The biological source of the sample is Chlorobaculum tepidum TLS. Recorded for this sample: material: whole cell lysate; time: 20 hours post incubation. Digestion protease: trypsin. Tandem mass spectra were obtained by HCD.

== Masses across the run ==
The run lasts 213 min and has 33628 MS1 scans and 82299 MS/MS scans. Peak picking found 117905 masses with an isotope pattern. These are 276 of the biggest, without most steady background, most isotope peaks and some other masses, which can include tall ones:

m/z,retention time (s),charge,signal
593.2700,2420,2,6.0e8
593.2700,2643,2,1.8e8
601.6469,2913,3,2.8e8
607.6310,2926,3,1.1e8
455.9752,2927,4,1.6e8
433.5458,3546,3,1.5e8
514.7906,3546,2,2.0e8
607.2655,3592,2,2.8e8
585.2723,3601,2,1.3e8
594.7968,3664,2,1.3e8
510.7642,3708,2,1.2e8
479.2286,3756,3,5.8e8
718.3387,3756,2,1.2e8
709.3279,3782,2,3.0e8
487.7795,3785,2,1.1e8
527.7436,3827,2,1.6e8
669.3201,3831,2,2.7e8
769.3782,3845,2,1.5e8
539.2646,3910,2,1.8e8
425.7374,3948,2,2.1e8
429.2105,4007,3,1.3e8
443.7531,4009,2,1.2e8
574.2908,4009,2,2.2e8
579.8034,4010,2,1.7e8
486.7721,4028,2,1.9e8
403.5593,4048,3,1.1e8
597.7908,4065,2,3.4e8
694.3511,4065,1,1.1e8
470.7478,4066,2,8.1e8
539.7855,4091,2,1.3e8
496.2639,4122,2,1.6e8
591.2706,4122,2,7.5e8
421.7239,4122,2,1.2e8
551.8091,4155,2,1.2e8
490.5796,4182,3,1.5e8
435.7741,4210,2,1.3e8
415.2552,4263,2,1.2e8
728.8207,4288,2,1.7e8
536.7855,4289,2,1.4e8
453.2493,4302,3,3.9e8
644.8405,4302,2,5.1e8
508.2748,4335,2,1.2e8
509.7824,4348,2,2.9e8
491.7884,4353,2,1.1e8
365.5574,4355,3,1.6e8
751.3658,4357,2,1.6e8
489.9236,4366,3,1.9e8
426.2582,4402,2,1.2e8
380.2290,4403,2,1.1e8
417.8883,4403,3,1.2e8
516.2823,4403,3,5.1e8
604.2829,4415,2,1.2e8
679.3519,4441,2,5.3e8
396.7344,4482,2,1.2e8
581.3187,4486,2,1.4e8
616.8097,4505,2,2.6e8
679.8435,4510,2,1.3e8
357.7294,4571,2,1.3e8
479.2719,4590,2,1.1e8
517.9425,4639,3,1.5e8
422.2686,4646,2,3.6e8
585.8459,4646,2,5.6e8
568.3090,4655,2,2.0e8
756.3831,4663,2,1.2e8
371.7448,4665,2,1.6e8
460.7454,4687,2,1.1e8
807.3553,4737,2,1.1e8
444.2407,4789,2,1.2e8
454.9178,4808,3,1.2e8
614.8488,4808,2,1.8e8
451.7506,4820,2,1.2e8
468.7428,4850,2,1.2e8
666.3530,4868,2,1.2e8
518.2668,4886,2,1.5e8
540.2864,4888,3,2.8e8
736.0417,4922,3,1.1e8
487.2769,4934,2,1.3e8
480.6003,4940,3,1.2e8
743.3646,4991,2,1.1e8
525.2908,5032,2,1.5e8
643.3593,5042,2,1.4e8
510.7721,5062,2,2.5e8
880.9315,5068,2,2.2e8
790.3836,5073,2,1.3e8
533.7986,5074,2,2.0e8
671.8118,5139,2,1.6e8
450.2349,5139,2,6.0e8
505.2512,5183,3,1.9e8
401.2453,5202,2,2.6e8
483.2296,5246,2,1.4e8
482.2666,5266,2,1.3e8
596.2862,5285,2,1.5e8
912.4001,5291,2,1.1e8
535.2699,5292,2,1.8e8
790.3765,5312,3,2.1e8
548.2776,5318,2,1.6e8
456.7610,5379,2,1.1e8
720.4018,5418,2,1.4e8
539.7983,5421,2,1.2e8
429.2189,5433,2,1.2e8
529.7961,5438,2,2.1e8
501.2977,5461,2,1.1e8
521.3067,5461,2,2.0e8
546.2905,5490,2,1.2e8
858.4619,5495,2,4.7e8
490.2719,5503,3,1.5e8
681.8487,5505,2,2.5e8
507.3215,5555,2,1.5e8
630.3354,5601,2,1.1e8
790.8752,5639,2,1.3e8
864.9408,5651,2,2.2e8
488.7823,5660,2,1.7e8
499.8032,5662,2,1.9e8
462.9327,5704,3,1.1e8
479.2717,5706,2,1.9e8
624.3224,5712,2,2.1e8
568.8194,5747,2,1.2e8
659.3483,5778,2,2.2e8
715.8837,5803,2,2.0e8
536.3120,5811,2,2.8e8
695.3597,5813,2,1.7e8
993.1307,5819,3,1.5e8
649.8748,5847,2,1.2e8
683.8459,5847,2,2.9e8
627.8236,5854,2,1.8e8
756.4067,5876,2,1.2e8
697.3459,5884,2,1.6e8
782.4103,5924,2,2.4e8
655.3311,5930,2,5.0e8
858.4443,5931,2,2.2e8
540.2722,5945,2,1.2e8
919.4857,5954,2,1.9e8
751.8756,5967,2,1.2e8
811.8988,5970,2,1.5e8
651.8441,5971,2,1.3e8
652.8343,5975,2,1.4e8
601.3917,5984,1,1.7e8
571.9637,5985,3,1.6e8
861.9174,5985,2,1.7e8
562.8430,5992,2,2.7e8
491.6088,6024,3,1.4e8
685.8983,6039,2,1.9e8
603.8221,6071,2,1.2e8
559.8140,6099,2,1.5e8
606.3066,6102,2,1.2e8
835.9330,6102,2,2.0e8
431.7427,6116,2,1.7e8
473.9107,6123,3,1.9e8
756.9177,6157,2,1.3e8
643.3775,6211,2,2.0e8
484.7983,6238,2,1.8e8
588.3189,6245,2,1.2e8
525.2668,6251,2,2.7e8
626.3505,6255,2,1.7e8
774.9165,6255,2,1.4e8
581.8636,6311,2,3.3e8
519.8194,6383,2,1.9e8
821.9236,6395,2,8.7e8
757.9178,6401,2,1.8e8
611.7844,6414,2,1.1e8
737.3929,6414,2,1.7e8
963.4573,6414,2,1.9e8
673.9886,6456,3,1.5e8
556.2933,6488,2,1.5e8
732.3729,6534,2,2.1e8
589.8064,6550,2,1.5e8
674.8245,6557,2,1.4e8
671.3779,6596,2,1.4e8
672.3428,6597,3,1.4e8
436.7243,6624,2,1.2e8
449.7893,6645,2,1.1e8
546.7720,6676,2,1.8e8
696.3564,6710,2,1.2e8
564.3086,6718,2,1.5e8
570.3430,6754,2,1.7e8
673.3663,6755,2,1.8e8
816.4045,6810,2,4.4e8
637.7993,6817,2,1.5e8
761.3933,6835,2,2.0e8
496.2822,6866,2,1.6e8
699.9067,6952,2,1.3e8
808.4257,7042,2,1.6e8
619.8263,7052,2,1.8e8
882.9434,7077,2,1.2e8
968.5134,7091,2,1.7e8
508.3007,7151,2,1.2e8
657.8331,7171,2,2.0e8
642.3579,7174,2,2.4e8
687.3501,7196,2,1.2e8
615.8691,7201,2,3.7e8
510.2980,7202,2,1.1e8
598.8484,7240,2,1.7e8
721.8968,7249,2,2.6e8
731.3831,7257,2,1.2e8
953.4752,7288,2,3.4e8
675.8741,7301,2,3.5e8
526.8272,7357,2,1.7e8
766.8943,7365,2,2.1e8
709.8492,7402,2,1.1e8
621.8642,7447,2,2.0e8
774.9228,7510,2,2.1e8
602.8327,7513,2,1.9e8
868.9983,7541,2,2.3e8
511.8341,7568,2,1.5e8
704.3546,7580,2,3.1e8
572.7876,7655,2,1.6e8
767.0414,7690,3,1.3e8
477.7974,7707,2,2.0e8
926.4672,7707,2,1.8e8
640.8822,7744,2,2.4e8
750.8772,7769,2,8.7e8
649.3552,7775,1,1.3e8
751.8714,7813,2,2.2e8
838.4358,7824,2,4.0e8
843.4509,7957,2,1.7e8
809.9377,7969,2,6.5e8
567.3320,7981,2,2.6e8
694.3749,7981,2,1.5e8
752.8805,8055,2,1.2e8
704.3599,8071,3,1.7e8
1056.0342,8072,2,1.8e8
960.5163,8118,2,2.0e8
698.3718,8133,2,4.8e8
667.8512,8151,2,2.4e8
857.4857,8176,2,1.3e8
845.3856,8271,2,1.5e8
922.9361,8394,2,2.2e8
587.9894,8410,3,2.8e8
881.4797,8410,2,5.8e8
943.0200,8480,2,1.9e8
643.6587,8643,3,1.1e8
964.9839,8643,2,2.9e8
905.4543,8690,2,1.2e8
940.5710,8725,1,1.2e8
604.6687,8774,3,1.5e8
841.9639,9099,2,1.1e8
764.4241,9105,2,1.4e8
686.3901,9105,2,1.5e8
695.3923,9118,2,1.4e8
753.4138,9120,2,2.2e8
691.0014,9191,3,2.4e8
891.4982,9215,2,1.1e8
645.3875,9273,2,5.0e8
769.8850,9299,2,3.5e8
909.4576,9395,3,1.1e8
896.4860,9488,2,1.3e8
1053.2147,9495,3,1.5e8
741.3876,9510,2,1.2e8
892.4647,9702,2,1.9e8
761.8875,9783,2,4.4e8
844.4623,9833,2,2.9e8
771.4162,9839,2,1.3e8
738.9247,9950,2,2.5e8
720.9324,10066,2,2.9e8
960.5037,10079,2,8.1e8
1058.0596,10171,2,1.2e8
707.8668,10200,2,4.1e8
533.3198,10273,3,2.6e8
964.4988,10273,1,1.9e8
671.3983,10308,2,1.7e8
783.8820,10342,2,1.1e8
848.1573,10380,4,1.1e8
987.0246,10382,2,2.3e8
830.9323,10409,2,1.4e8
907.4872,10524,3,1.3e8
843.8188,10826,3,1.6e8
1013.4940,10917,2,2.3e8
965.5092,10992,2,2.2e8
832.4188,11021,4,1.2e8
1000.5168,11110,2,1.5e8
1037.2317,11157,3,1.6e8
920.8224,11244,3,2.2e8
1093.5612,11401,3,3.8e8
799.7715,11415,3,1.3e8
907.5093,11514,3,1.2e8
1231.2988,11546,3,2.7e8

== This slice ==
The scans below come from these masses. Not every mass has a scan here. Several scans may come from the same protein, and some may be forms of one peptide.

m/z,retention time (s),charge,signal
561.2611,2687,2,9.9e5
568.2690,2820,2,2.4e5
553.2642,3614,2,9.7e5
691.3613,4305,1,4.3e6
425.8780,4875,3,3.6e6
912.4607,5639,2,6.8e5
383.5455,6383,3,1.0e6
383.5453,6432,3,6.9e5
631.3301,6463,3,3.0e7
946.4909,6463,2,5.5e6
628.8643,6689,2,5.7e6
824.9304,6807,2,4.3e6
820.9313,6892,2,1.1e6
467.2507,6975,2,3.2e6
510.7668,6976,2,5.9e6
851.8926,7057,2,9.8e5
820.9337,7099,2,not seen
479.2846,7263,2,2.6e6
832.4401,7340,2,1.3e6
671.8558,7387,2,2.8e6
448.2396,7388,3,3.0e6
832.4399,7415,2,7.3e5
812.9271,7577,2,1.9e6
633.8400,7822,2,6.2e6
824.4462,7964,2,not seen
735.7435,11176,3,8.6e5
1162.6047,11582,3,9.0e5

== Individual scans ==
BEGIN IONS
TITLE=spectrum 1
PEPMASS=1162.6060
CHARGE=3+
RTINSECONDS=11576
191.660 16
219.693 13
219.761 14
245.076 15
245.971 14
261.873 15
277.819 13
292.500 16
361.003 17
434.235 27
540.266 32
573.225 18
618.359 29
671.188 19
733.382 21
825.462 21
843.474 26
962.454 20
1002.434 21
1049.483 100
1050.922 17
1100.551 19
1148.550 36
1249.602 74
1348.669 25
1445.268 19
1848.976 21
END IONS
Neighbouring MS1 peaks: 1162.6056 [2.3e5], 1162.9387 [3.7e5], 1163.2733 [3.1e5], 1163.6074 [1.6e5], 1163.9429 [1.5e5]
Fragment annotation: 434.235 [y_4]; 618.359 [y_6]; 733.382 [y_7]; 962.454 [y_9]; 1049.483 [y_10]; 1148.550 [y_11]; 1249.602 [y_12]; 1348.669 [y_13]; 843.474 [b_9]; 825.462 [b_9-H2O]; 245.076 [DE internal]; 540.266 [PDVLD internal]
Top candidate: IQGIGAGFVPDVLDVSLLDEVVTVSNDDAISTAR [0.90]
Source protein: cysteine synthase (cysK, Q8KEI9)

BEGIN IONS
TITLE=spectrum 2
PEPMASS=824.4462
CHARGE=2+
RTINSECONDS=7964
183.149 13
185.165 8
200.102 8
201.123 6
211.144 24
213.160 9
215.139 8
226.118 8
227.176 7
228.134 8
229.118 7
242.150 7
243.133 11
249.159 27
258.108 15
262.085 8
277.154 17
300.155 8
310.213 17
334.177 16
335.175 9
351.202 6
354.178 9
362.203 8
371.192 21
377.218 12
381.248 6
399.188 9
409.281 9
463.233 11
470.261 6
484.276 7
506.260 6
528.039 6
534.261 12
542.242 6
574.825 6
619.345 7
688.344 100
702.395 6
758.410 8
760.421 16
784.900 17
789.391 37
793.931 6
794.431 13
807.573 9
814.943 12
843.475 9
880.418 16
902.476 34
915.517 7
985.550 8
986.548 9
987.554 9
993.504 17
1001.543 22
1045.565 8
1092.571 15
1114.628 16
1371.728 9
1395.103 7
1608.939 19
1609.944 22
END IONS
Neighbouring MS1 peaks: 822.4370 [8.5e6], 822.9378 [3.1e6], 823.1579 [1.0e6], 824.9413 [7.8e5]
Fragment annotation: 335.175 [y_3]; 463.233 [y_4]; 688.344 [y_7]; 789.391 [y_8]; 902.476 [y_9]; 1001.543 [y_10]; 1371.728 [y_14]; 277.154 [b_2]; 334.177 [b_3]; 534.261 [b_5]; 249.159 [a_2]; 506.260 [a_5]; 226.118 [PGA internal]; 242.150 [LGA internal]; 258.108 [GAE internal]; 354.178 [PGAQ internal]; 371.192 [LGAE internal]; 542.242 [PGAQGM internal]
Top candidate: YLGAELVLTPGAQGMK [0.99]
Source protein: cysteine synthase (cysK, Q8KEI9)

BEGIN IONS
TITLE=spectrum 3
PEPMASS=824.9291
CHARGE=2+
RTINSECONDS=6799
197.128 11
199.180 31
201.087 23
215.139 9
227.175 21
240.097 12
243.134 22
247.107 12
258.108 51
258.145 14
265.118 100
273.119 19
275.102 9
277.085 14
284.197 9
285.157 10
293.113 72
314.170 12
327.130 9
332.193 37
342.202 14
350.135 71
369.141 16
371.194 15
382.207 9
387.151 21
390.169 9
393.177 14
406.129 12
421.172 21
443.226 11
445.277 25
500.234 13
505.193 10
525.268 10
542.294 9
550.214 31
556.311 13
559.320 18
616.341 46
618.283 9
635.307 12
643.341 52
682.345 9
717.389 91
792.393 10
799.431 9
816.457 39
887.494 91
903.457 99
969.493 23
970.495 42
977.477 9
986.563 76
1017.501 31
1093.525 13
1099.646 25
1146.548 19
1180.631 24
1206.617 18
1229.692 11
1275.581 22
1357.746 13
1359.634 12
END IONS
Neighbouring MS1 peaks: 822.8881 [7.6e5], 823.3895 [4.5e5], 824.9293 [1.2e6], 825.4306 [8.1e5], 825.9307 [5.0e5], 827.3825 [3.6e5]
Fragment annotation: 332.193 [y_3]; 445.277 [y_4]; 559.320 [y_5]; 616.341 [y_6]; 717.389 [y_7]; 816.457 [y_8]; 887.494 [y_9]; 986.563 [y_10]; 1099.646 [y_11]; 293.113 [b_2]; 350.135 [b_3]; 421.172 [b_4]; 550.214 [b_5]; 258.145 [y_2-NH3]; 542.294 [y_5-NH3]; 799.431 [y_8-NH3]; 275.102 [b_2-H2O]; 265.118 [a_2]; 393.177 [a_4]; 201.087 [AE internal]; 215.139 [EI-CO internal]; 240.097 [EGA-H2O internal]; 243.134 [EI internal]; 258.108 [EGA internal]; 273.119 [TGN internal]; 284.197 [IVA internal]; 285.157 [GNL internal]; 314.170 [AEI internal]; 342.202 [EIV internal]; 371.194 [GAEI internal]; 387.151 [EGAE internal]
Top candidate: YEGAEIVAVTGNLGQK [0.99]
Source protein: Argininosuccinate synthase (argG, Q8KDE0)
Further peaks fit a co-eluting peptide: ILM[+15.9949]EENPYPELER (2+), giving 227.175 [b_2]; 643.341 [y_5]; 903.457 [y_7]; 1017.501 [y_8]; 1146.548 [y_9]; 1275.581 [y_10]

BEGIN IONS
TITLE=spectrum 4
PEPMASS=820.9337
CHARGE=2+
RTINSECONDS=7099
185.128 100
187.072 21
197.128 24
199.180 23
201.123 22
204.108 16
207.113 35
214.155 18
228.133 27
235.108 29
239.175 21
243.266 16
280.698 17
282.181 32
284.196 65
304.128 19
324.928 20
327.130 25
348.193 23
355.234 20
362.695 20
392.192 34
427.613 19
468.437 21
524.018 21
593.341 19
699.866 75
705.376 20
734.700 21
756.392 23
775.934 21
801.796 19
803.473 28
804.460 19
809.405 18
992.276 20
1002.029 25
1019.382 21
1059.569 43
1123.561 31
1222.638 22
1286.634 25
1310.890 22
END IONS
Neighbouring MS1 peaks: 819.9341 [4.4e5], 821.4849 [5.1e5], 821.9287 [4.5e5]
Fragment annotation: 593.341 [y_5]; 809.405 [y_7]; 1123.561 [y_11]; 1286.634 [y_12]; 185.128 [b_2]; 284.196 [b_3]; 355.234 [b_4]; 1059.569 [y_11-CH4SO]; 228.133 [GGL internal]
Top candidate: IAVAYSGGLDTSVM[+15.9949]IK [0.90]
Source protein: Argininosuccinate synthase (argG, Q8KDE0)

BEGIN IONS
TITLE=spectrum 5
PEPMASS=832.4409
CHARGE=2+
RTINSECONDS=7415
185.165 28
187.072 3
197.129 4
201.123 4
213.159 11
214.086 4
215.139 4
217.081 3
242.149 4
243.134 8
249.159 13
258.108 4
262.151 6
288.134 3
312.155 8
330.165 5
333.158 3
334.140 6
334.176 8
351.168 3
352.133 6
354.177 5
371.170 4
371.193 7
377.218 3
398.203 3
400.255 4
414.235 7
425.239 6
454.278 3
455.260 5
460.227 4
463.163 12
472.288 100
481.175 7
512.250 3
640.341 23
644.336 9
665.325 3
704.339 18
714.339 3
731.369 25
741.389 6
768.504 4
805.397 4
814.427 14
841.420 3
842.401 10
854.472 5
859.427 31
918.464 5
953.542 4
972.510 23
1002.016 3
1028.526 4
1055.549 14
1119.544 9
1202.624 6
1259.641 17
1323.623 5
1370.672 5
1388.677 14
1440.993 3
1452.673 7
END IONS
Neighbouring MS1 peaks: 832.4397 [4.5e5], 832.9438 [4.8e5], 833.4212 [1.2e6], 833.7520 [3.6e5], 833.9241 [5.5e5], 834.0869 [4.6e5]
Against scan 2, the neutral mass is about 15.99 Da heavier. Shared peaks include that scan's b_3. Moved by the same mass: scan 2's y_3 to 351.168, y_7 to 704.339, y_8 to 805.397, y_9 to 918.464.
Fragment annotation: 351.168 [y_3]; 704.339 [y_7]; 805.397 [y_8]; 918.464 [y_9]; 334.176 [b_3]; 333.158 [y_3-H2O]; 334.140 [y_3-NH3]; 640.341 [y_7-CH4SO]; 741.389 [y_8-CH4SO]; 854.472 [y_9-CH4SO]; 953.542 [y_10-CH4SO]; 1370.672 [y_14-NH3]; 249.159 [a_2]
Top candidate: YLGAELVLTPGAQGM[+15.9949]K [0.90]
Source protein: cysteine synthase (cysK, Q8KEI9)
Further peaks fit a co-eluting peptide: VIEGFM[+15.9949]IQSGDPLSR (2+), giving 213.159 [b_2]; 262.151 [y_2]; 472.288 [y_4]; 644.336 [y_6]; 731.369 [y_7]; 859.427 [y_8]; 972.510 [y_9]; 1119.544 [y_10]; 1452.673 [y_13]

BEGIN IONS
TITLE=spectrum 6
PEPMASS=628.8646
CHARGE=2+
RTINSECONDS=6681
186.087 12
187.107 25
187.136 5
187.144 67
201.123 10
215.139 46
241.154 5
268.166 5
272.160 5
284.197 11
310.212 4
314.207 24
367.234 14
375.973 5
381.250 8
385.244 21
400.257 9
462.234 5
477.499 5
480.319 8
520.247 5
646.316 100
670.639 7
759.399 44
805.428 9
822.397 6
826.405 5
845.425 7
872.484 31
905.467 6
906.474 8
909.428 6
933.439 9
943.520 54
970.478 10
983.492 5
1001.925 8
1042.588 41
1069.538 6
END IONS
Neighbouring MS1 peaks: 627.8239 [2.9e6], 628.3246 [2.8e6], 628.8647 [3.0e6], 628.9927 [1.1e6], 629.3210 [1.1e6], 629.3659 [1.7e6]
Fragment annotation: 462.234 [y_4]; 646.316 [y_6]; 759.399 [y_7]; 872.484 [y_8]; 943.520 [y_9]; 1042.588 [y_10]; 215.139 [b_2]; 314.207 [b_3]; 385.244 [b_4]; 367.234 [b_4-H2O]; 480.319 [b_5-H2O]; 187.144 [a_2]; 284.197 [IVA internal]
Top candidate: TIVAIIPSTGER [0.99]
Source protein: cysteine synthase (cysK, Q8KEI9)

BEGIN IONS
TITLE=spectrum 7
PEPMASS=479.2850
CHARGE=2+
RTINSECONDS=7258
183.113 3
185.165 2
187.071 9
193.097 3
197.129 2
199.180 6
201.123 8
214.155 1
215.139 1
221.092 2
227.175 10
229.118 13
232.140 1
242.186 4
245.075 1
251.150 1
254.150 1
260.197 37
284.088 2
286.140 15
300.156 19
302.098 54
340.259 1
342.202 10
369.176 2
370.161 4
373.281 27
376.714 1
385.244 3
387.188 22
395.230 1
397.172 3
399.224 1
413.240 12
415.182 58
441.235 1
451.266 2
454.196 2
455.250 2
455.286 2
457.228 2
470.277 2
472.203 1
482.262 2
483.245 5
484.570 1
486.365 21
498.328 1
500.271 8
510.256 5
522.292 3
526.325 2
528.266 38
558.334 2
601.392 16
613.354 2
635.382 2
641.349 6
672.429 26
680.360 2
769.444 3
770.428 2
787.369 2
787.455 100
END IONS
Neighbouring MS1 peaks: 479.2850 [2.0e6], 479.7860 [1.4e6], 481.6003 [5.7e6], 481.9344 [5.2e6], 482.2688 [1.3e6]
Fragment annotation: 260.197 [y_2]; 373.281 [y_3]; 486.365 [y_4]; 601.392 [y_5]; 672.429 [y_6]; 787.455 [y_7]; 286.140 [b_3]; 472.203 [b_5]; 242.186 [y_2-H2O]; 769.444 [y_7-H2O]; 770.428 [y_7-NH3]; 454.196 [b_5-H2O]; 680.360 [b_7-H2O]; 470.277 [precursor-H2O++]; 187.071 [DA internal]; 199.180 [IL-CO internal]; 201.123 [LD-CO internal]; 227.175 [IL internal]; 229.118 [LD internal]; 300.156 [LDA internal]; 302.098 [DAD internal]; 340.259 [ILL internal]; 342.202 [DIL internal]; 413.240 [ADIL internal]; 415.182 [LDAD internal]; 455.286 [DILL internal]
Top candidate: GLDADILLK [0.99]
Source protein: cysteine synthase (cysK, Q8KEI9)

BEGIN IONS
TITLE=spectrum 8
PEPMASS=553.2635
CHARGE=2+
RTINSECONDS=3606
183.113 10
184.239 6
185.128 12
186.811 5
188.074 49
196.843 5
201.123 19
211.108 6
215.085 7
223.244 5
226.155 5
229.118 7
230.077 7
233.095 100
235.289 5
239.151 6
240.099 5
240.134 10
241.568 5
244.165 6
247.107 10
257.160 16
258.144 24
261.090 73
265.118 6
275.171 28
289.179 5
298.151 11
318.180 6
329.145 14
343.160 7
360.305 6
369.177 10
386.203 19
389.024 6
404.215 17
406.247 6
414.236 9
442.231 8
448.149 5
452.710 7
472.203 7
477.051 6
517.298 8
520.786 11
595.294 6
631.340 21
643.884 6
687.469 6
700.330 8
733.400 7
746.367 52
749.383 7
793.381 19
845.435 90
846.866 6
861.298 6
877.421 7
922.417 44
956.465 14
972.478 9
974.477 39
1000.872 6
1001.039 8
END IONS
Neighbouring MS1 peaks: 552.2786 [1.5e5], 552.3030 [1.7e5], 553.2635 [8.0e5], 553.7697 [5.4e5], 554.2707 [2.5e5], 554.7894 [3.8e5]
Fragment annotation: 275.171 [y_2]; 404.215 [y_3]; 517.298 [y_4]; 631.340 [y_5]; 746.367 [y_6]; 845.435 [y_7]; 974.477 [y_8]; 261.090 [b_2]; 257.160 [y_2-H2O]; 258.144 [y_2-NH3]; 386.203 [y_3-H2O]; 956.465 [y_8-H2O]; 233.095 [a_2]; 201.123 [EV-CO internal]; 211.108 [EV-H2O internal]; 229.118 [EV internal]; 230.077 [DN internal]; 329.145 [VDN internal]; 343.160 [DNL internal]; 442.231 [VDNL internal]; 472.203 [DNLE internal]
Top candidate: MEVDNLEQK [0.99]
Source protein: Argininosuccinate synthase (argG, Q8KDE0)

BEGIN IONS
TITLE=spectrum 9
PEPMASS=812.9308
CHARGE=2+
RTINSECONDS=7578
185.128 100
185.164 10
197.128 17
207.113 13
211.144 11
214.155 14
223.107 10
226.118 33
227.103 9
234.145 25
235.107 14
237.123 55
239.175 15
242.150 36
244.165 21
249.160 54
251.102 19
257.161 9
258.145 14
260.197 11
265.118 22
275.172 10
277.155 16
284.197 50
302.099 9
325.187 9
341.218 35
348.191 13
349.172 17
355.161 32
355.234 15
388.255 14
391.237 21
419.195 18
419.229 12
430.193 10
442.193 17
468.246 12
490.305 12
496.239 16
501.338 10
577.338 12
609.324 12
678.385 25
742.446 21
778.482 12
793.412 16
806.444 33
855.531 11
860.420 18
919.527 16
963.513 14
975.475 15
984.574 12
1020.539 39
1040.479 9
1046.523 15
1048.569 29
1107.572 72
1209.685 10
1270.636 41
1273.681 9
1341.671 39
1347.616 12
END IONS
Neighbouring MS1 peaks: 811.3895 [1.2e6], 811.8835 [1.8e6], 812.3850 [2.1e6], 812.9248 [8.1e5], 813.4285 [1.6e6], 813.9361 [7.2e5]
Relative to scan 4, the neutral mass is about 16.01 Da lighter. Shared peaks include that scan's b_2, b_3 and b_4. Shifted by that mass: that scan's y_5 to 577.338, y_7 to 793.412, y_11 to 1107.572, y_12 to 1270.636.
Fragment annotation: 260.197 [y_2]; 391.237 [y_3]; 490.305 [y_4]; 577.338 [y_5]; 678.385 [y_6]; 793.412 [y_7]; 963.513 [y_9]; 1020.539 [y_10]; 1107.572 [y_11]; 1270.636 [y_12]; 1341.671 [y_13]; 185.128 [b_2]; 284.197 [b_3]; 355.234 [b_4]; 242.150 [AVA internal]; 419.195 [TSVM internal]
Top candidate: IAVAYSGGLDTSVMIK [0.99]
Source protein: Argininosuccinate synthase (argG, Q8KDE0)

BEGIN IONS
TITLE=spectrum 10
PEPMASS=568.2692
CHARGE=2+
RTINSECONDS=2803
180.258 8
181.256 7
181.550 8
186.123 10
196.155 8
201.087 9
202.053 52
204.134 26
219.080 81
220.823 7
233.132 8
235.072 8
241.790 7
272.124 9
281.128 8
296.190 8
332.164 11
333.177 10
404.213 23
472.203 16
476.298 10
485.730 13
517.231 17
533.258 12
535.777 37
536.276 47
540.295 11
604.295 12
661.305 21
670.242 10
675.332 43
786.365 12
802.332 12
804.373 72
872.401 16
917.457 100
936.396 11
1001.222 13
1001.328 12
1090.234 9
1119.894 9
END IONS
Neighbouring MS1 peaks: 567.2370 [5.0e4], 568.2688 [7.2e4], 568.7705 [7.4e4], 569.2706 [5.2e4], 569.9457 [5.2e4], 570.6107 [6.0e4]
Fragment annotation: 204.134 [y_2]; 333.177 [y_3]; 404.213 [y_4]; 533.258 [y_5]; 604.295 [y_6]; 675.332 [y_7]; 804.373 [y_8]; 917.457 [y_9]; 219.080 [b_2]; 332.164 [b_3]; 186.123 [y_2-H2O]; 786.365 [y_8-H2O]; 201.087 [EA internal]; 272.124 [EAA internal]
Top candidate: AM[+15.9949]IEAAEAEGK [0.99]
Source protein: cysteine synthase (cysK, Q8KEI9)

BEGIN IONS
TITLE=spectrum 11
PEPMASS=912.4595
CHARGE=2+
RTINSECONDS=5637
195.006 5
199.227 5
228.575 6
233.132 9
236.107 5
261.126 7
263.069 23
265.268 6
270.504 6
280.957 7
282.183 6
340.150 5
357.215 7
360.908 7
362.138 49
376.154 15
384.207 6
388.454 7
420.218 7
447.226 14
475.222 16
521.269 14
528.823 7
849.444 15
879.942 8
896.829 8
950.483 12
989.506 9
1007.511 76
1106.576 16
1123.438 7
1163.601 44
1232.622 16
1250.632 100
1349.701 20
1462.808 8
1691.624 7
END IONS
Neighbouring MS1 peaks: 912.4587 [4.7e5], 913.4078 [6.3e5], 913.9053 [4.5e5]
Fragment annotation: 420.218 [y_4]; 521.269 [y_5]; 849.444 [y_9]; 950.483 [y_10]; 1007.511 [y_11]; 1106.576 [y_12]; 1163.601 [y_13]; 1250.632 [y_14]; 1349.701 [y_15]; 362.138 [b_3]; 475.222 [b_4]; 989.506 [y_11-H2O]; 1232.622 [y_14-H2O]; 447.226 [a_4]; 233.132 [M[+15.9949]L-CO internal]; 261.126 [M[+15.9949]L internal]; 263.069 [DM[+15.9949] internal]; 357.215 [LVSG internal]; 376.154 [DM[+15.9949]L internal]
Top candidate: VDM[+15.9949]LVSGVGTGGTITGTSR [0.99]
Source protein: cysteine synthase (cysK, Q8KEI9)

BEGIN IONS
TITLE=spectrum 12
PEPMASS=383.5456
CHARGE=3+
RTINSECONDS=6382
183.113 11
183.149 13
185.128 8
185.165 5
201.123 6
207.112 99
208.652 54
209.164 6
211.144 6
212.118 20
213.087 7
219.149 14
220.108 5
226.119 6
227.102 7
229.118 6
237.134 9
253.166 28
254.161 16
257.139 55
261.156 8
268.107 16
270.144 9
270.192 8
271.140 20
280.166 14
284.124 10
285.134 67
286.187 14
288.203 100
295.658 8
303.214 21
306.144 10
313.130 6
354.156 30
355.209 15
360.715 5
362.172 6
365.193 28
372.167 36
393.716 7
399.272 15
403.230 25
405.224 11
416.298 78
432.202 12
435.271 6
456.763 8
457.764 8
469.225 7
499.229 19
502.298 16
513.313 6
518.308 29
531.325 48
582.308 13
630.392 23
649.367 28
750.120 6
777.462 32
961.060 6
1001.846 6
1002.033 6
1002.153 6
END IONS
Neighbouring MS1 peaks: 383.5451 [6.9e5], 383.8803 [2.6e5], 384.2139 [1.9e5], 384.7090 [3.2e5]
Fragment annotation: 303.214 [y_2]; 416.298 [y_3]; 208.652 [y_3++]; 531.325 [y_4]; 630.392 [y_5]; 777.462 [y_6]; 457.764 [y_7++]; 372.167 [b_3]; 286.187 [y_2-NH3]; 399.272 [y_3-NH3]; 513.313 [y_4-H2O]; 354.156 [b_3-H2O]; 207.112 [a_2]; 362.172 [FVD internal]; 432.202 [FHF internal]; 499.229 [HFVD internal]
Top candidate: SFHFVDLRK [0.99]
Source protein: Argininosuccinate synthase (argG, Q8KDE0)

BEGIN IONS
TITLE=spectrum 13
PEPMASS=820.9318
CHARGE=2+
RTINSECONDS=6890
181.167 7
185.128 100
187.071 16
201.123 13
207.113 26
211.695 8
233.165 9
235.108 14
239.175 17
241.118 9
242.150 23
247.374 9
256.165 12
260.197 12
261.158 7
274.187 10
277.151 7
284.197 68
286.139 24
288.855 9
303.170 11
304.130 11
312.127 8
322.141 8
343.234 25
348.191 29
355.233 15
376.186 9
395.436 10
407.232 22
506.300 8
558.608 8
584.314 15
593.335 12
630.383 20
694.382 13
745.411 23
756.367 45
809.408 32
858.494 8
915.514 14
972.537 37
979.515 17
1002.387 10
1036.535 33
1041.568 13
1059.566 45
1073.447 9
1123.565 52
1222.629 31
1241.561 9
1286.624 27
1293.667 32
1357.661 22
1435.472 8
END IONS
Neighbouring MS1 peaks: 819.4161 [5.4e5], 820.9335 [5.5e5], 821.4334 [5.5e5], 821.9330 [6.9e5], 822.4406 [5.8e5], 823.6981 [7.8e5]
The same precursor as scan 4, but 3 min earlier. Shared peaks include scan 4's b_2, b_3, b_4, y_5, y_7, y_11 and y_12.
Fragment annotation: 260.197 [y_2]; 407.232 [y_3]; 506.300 [y_4]; 593.335 [y_5]; 694.382 [y_6]; 809.408 [y_7]; 979.515 [y_9]; 1036.535 [y_10]; 1123.565 [y_11]; 1286.624 [y_12]; 1357.661 [y_13]; 185.128 [b_2]; 284.197 [b_3]; 355.233 [b_4]; 343.234 [y_3-CH4SO]; 630.383 [y_6-CH4SO]; 745.411 [y_7-CH4SO]; 858.494 [y_8-CH4SO]; 915.514 [y_9-CH4SO]; 972.537 [y_10-CH4SO]; 1059.566 [y_11-CH4SO]; 1222.629 [y_12-CH4SO]; 1293.667 [y_13-CH4SO]; 242.150 [AVA internal]; 286.139 [GLD internal]; 304.130 [AYS-H2O internal]; 322.141 [AYS internal]
Top candidate: IAVAYSGGLDTSVM[+15.9949]IK [0.99]
Source protein: Argininosuccinate synthase (argG, Q8KDE0)

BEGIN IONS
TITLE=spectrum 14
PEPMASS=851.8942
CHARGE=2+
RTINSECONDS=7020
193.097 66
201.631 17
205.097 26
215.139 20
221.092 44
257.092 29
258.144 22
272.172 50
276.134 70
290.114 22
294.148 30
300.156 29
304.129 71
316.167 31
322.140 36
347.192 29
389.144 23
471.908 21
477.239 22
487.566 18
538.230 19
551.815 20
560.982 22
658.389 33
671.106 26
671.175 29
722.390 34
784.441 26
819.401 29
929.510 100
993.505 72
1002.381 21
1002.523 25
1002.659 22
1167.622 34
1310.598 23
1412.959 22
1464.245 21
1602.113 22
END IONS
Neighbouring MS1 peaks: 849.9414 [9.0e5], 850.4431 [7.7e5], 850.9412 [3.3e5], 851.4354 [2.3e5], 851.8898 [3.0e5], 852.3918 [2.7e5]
Fragment annotation: none made
Top candidate: no peptide assigned

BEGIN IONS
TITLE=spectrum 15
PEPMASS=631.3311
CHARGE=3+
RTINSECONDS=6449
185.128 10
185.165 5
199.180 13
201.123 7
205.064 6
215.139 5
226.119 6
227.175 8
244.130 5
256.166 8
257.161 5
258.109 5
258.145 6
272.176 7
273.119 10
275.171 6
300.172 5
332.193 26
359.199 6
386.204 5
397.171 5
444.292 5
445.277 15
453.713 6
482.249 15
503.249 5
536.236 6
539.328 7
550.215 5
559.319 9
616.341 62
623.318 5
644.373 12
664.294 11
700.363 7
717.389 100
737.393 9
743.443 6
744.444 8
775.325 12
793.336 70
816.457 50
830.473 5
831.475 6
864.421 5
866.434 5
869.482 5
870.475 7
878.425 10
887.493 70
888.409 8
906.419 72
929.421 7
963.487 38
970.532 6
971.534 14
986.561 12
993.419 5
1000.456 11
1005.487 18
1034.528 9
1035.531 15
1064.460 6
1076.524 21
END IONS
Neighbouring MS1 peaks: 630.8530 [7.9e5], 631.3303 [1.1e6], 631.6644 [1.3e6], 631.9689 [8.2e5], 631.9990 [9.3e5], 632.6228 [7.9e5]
Relative to scan 3, this peptide measures about 243.13 Da heavier. Shared peaks include that scan's y_3, y_4, y_5, y_6, y_7, y_8, y_9 and y_10. Shifted by that mass: scan 3's b_2 to 536.236 (b_4 here), b_4 to 664.294 (b_6 here), b_5 to 793.336 (b_7 here).
Fragment annotation: 275.171 [y_2]; 332.193 [y_3]; 445.277 [y_4]; 559.319 [y_5]; 616.341 [y_6]; 717.389 [y_7]; 359.199 [y_7++]; 816.457 [y_8]; 887.493 [y_9]; 986.561 [y_10]; 244.130 [b_2]; 536.236 [b_4]; 664.294 [b_6]; 793.336 [b_7]; 397.171 [b_7++]; 906.419 [b_8]; 453.713 [b_8++]; 1005.487 [b_9]; 503.249 [b_9++]; 1076.524 [b_10]; 257.161 [y_2-H2O]; 258.145 [y_2-NH3]; 700.363 [y_7-NH3]; 869.482 [y_9-H2O]; 870.475 [y_9-NH3]; 226.119 [b_2-H2O]; 775.325 [b_7-H2O]; 888.409 [b_8-H2O]; 878.425 [a_8]; 201.123 [VT internal]; 258.109 [EGA internal]; 273.119 [TGN internal]; 386.204 [TGNL internal]
Top candidate: DKYEGAEIVAVTGNLGQK [0.99]
Source protein: Argininosuccinate synthase (argG, Q8KDE0)
Further peaks fit a co-eluting peptide: LLM[+15.9949]GSVAEAVVR (2+), giving 227.175 [b_2]; 444.292 [y_4]; 644.373 [y_6]; 743.443 [y_7]; 830.473 [y_8]; 1034.528 [y_10]

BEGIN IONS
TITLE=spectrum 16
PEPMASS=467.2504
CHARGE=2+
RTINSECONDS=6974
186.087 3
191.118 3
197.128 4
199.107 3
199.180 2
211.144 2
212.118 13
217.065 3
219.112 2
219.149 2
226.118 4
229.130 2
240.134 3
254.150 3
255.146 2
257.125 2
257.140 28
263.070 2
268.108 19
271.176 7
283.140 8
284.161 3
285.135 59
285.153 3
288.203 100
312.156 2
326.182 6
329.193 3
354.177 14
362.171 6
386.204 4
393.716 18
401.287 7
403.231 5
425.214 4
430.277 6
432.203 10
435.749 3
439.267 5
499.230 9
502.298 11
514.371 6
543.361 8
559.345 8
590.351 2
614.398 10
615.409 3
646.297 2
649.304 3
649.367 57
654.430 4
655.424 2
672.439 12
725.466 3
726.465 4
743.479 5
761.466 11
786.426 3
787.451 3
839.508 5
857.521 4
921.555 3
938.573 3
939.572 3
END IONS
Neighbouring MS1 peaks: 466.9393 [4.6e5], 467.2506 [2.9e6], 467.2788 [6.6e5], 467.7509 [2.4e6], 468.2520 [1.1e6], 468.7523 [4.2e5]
Fragment annotation: 288.203 [y_2]; 403.231 [y_3]; 502.298 [y_4]; 649.367 [y_5]; 786.426 [y_6]; 393.716 [y_6++]; 285.135 [b_2]; 432.203 [b_3]; 646.297 [b_5]; 271.176 [y_2-NH3]; 386.204 [y_3-NH3]; 257.140 [a_2]; 362.171 [FVD internal]; 499.230 [HFVD internal]
Top candidate: FHFVDLR [0.98]
Source protein: Argininosuccinate synthase (argG, Q8KDE0)

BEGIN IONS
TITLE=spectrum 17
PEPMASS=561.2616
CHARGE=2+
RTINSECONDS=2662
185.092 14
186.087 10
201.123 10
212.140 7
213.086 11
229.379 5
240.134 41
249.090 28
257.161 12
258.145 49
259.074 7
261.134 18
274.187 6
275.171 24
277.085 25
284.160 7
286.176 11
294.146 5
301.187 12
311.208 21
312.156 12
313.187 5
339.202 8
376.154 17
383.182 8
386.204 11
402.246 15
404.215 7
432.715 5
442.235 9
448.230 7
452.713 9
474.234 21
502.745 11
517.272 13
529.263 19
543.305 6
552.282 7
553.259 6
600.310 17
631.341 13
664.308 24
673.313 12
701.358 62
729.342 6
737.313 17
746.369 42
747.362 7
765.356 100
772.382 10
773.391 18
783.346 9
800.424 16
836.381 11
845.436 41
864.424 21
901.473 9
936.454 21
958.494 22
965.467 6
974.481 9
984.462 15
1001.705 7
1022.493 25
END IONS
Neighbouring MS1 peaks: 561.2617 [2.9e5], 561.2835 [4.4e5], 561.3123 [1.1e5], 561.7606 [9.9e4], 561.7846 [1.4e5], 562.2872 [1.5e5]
Relative to scan 8, this peptide measures about 16.00 Da heavier. Shared peaks include that scan's y_2, y_3, y_5, y_6, y_7 and y_8. Shifted by that mass: scan 8's b_2 to 277.085.
Fragment annotation: 275.171 [y_2]; 404.215 [y_3]; 631.341 [y_5]; 746.369 [y_6]; 845.436 [y_7]; 974.481 [y_8]; 277.085 [b_2]; 376.154 [b_3]; 257.161 [y_2-H2O]; 258.145 [y_2-NH3]; 386.204 [y_3-H2O]; 729.342 [y_6-NH3]; 213.086 [b_2-CH4SO]; 259.074 [b_2-H2O]; 312.156 [b_3-CH4SO]; 783.346 [b_7-CH4SO]; 249.090 [a_2]; 529.263 [precursor-CH4SO++]
Top candidate: M[+15.9949]EVDNLEQK [0.99]
Source protein: Argininosuccinate synthase (argG, Q8KDE0)
Further peaks fit a co-eluting peptide: VGTVTM[+15.9949]DQVR (2+), giving 274.187 [y_2]; 402.246 [y_3]; 517.272 [y_4]; 664.308 [y_5]; 765.356 [y_6]; 864.424 [y_7]; 965.467 [y_8]; 1022.493 [y_9]

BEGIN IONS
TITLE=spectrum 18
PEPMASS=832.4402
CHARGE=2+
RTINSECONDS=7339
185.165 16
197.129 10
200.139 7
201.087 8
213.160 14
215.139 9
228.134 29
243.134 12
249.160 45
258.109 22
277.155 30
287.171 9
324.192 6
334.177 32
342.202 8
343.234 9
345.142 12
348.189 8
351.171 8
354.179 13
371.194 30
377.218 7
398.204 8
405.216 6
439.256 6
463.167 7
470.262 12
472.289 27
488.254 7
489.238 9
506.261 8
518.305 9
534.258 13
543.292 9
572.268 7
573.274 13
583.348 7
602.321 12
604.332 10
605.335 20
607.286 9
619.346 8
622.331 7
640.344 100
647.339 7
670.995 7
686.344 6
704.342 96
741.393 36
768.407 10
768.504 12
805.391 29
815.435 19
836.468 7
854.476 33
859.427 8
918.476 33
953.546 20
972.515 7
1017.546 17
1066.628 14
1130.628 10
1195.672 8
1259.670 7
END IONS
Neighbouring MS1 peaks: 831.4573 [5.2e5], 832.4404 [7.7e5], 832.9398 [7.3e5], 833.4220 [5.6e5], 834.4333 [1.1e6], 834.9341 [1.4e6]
Same precursor as scan 5. The peaks in common include scan 5's b_3, y_3, y_7, y_8 and y_9.
Fragment annotation: 351.171 [y_3]; 607.286 [y_6]; 704.342 [y_7]; 805.391 [y_8]; 918.476 [y_9]; 1017.546 [y_10]; 1130.628 [y_11]; 1259.670 [y_12]; 277.155 [b_2]; 334.177 [b_3]; 405.216 [b_4]; 534.258 [b_5]; 647.339 [b_6]; 287.171 [y_3-CH4SO]; 543.292 [y_6-CH4SO]; 640.344 [y_7-CH4SO]; 741.393 [y_8-CH4SO]; 854.476 [y_9-CH4SO]; 953.546 [y_10-CH4SO]; 1066.628 [y_11-CH4SO]; 1195.672 [y_12-CH4SO]; 249.160 [a_2]; 377.218 [a_4]; 506.261 [a_5]; 619.346 [a_6]; 258.109 [GAE internal]; 354.179 [PGAQ internal]; 371.194 [LGAE internal]
Top candidate: YLGAELVLTPGAQGM[+15.9949]K [0.99]
Source protein: cysteine synthase (cysK, Q8KEI9)
Further peaks fit a co-eluting peptide: VIEGFM[+15.9949]IQSGDPLSR (2+), giving 213.160 [b_2]; 342.202 [b_3]; 472.289 [y_4]; 859.427 [y_8]; 972.515 [y_9]

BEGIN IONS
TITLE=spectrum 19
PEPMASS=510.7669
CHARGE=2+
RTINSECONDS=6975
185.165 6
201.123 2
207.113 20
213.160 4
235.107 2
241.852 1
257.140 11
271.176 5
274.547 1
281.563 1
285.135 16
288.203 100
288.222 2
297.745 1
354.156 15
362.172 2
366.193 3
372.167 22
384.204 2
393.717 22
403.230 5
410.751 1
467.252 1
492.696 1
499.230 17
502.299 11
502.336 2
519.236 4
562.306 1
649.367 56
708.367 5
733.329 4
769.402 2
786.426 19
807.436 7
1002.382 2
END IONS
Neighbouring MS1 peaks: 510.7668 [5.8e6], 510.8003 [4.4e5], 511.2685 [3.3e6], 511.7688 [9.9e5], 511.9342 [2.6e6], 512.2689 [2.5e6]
Compared with scan 16, this peptide measures about 87.03 Da heavier. The two peak together, so the shorter may have broken off the longer in the ion source. Recurring here: that scan's y_2, y_3, y_4, y_5, y_6 and y_6++. Shifted by that mass: scan 16's b_2 to 372.167 (b_3 here), b_3 to 519.236 (b_4 here), b_5 to 733.329 (b_6 here).
Fragment annotation: 288.203 [y_2]; 403.230 [y_3]; 502.299 [y_4]; 649.367 [y_5]; 786.426 [y_6]; 393.717 [y_6++]; 467.252 [y_7++]; 235.107 [b_2]; 372.167 [b_3]; 519.236 [b_4]; 733.329 [b_6]; 271.176 [y_2-NH3]; 769.402 [y_6-NH3]; 354.156 [b_3-H2O]; 207.113 [a_2]; 257.140 [FH-CO internal]; 285.135 [FH internal]; 362.172 [FVD internal]; 384.204 [HFV internal]; 499.230 [HFVD internal]
Top candidate: SFHFVDLR [0.99]
Source protein: Argininosuccinate synthase (argG, Q8KDE0)

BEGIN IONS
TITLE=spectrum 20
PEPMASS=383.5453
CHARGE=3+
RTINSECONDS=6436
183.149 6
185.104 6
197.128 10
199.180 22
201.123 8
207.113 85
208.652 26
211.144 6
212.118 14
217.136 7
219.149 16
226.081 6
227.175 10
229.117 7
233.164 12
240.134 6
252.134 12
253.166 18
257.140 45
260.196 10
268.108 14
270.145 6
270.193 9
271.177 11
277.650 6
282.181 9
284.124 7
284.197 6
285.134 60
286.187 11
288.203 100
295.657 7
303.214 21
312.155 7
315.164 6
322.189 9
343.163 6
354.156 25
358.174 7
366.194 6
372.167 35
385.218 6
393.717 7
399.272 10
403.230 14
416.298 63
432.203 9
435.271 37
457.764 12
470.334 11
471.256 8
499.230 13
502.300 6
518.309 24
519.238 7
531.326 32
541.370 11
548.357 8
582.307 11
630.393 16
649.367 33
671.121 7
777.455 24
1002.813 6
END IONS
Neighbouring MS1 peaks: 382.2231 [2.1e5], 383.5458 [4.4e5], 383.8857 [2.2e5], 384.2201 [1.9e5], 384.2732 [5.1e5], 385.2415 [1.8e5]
The same precursor as scan 12. Shared peaks include scan 12's b_3, y_2, y_3, y_3++, y_4, y_5, y_6 and y_7++.
Fragment annotation: 303.214 [y_2]; 416.298 [y_3]; 208.652 [y_3++]; 531.326 [y_4]; 630.393 [y_5]; 777.455 [y_6]; 457.764 [y_7++]; 372.167 [b_3]; 519.238 [b_4]; 286.187 [y_2-NH3]; 399.272 [y_3-NH3]; 354.156 [b_3-H2O]; 207.113 [a_2]; 385.218 [DLR internal]; 432.203 [FHF internal]; 499.230 [HFVD internal]
Top candidate: SFHFVDLRK [0.99]
Source protein: Argininosuccinate synthase (argG, Q8KDE0)

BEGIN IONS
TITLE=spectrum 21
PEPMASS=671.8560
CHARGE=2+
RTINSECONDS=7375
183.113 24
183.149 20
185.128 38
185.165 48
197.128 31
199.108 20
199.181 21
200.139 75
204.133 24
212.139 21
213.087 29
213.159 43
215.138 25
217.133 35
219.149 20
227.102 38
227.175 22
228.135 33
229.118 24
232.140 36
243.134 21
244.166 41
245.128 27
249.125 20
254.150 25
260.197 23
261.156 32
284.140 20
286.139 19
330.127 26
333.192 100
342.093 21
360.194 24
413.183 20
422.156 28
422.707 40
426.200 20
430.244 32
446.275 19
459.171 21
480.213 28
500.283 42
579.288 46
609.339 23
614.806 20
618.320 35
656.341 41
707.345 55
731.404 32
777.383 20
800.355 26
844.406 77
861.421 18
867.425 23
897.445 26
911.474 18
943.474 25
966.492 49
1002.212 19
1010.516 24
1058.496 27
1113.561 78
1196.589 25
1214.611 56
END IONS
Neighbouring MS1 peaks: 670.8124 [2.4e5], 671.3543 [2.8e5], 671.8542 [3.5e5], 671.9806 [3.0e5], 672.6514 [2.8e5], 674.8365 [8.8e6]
Fragment annotation: 333.192 [y_2]; 446.275 [y_3]; 609.339 [y_4]; 867.425 [y_6]; 966.492 [y_7]; 1113.561 [y_8]; 1214.611 [y_9]; 1010.516 [b_8]; 1196.589 [b_9]; 212.139 [b_2-H2O]; 360.194 [b_3-NH3]; 422.156 [EEY internal]
Top candidate: KTFVEEYIWK [0.99]
Source protein: Argininosuccinate synthase (argG, Q8KDE0)

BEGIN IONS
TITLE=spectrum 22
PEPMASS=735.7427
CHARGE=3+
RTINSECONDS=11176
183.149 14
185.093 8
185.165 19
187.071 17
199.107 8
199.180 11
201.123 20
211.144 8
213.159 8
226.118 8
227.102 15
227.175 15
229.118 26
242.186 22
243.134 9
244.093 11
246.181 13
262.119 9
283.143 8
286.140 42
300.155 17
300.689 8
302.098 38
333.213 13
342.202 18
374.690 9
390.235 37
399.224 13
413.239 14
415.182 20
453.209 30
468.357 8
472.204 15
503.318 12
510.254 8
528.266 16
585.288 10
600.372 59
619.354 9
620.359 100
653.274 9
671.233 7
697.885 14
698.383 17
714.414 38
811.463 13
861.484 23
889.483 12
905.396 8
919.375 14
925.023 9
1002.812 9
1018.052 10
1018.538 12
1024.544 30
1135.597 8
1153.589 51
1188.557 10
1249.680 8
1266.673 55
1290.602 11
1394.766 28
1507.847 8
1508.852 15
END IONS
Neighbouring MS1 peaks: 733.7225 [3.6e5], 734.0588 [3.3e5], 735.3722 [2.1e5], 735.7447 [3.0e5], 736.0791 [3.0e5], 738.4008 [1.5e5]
Relative to scan 7, this peptide measures about 1247.65 Da heavier. The peaks in common include that scan's b_3 and b_5. Moved by the same mass: that scan's y_2 to 1507.847 (y_13 here).
Fragment annotation: 246.181 [y_2]; 333.213 [y_3]; 390.235 [y_4]; 503.318 [y_5]; 600.372 [y_6]; 300.689 [y_6++]; 714.414 [y_7]; 861.484 [y_8]; 1024.544 [y_9]; 1153.589 [y_10]; 1266.673 [y_11]; 1394.766 [y_12]; 697.885 [y_12++]; 1507.847 [y_13]; 925.023 [y_16++]; 1018.052 [y_18++]; 286.140 [b_3]; 472.204 [b_5]; 585.288 [b_6]; 811.463 [b_8]; 183.149 [PL-CO internal]; 187.071 [DA internal]; 199.180 [IL-CO internal]; 201.123 [LD-CO internal]; 211.144 [PL internal]; 227.175 [IL internal]; 229.118 [LD internal]; 242.186 [LK internal]; 243.134 [LE internal]; 262.119 [FN internal]; 300.155 [LDA internal]; 302.098 [DAD internal]; 342.202 [DIL internal]; 413.239 [ADIL internal]; 415.182 [LDAD internal]; 468.357 [ILLK internal]; 698.383 [y_12++ isotope]
Top candidate: GLDADILLKLEYFNPLGSVK [0.99]
Source protein: cysteine synthase (cysK, Q8KEI9)

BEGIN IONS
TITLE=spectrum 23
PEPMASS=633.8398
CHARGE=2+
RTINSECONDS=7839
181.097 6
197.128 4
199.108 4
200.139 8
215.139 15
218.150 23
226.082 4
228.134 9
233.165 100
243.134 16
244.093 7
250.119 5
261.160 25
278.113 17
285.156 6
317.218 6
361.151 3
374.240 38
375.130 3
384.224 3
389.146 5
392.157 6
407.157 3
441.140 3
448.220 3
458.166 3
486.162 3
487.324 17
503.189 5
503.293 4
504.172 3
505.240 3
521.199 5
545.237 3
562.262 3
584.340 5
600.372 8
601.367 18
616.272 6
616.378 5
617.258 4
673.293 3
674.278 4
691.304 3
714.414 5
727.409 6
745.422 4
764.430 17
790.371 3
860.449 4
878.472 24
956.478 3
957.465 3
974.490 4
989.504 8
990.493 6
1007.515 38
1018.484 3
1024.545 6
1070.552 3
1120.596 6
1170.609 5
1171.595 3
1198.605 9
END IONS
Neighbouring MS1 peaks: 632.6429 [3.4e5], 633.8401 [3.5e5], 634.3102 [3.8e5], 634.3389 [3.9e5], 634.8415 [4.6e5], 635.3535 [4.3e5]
Against scan 22, the neutral mass is about 938.54 Da lighter. Recurring here: that scan's y_6, y_7 and y_9.
Fragment annotation: 600.372 [y_6]; 714.414 [y_7]; 1024.545 [y_9]; 243.134 [b_2]; 1007.515 [y_9-NH3]; 215.139 [a_2]
Top candidate: LEYFNPLGSVK [0.90]
Source protein: cysteine synthase (cysK, Q8KEI9)

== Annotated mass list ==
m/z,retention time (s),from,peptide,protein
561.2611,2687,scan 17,M[+15.9949]EVDNLEQK,argG
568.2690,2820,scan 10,AM[+15.9949]IEAAEAEGK,cysK
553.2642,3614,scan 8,MEVDNLEQK,argG
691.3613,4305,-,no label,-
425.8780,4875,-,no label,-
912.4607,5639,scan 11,VDM[+15.9949]LVSGVGTGGTITGTSR,cysK
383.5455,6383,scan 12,SFHFVDLRK,argG
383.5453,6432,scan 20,SFHFVDLRK,argG
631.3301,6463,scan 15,DKYEGAEIVAVTGNLGQK,argG
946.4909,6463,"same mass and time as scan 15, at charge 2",DKYEGAEIVAVTGNLGQK,argG
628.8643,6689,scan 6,TIVAIIPSTGER,cysK
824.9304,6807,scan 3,YEGAEIVAVTGNLGQK,argG
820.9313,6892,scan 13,IAVAYSGGLDTSVM[+15.9949]IK,argG
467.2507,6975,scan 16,FHFVDLR,argG
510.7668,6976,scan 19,SFHFVDLR,argG
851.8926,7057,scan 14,no label,-
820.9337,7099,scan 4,IAVAYSGGLDTSVM[+15.9949]IK,argG
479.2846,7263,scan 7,GLDADILLK,cysK
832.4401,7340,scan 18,YLGAELVLTPGAQGM[+15.9949]K,cysK
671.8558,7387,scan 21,KTFVEEYIWK,argG
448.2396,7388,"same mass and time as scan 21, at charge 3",KTFVEEYIWK,argG
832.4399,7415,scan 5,YLGAELVLTPGAQGM[+15.9949]K,cysK
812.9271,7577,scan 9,IAVAYSGGLDTSVMIK,argG
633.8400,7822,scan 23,LEYFNPLGSVK,cysK
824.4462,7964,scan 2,YLGAELVLTPGAQGMK,cysK
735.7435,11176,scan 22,GLDADILLKLEYFNPLGSVK,cysK
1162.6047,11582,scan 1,IQGIGAGFVPDVLDVSLLDEVVTVSNDDAISTAR,cysK

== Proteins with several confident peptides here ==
- Scans 1, 2, 5, 6, 7, 10, 11, 18, 22 and 23: 8 peptides of cysteine synthase (cysK, Q8KEI9). These scans cover residues 25-44, 50-60, 108-123, 170-188, 220-253 and 287-298 of its 310 residues.
- Scans 3, 4, 8, 9, 12, 13, 15, 16, 17, 19, 20 and 21: 8 peptides of Argininosuccinate synthase (argG, Q8KDE0). These scans cover residues 6-21, 25-51 and 59-76 of its 401 residues.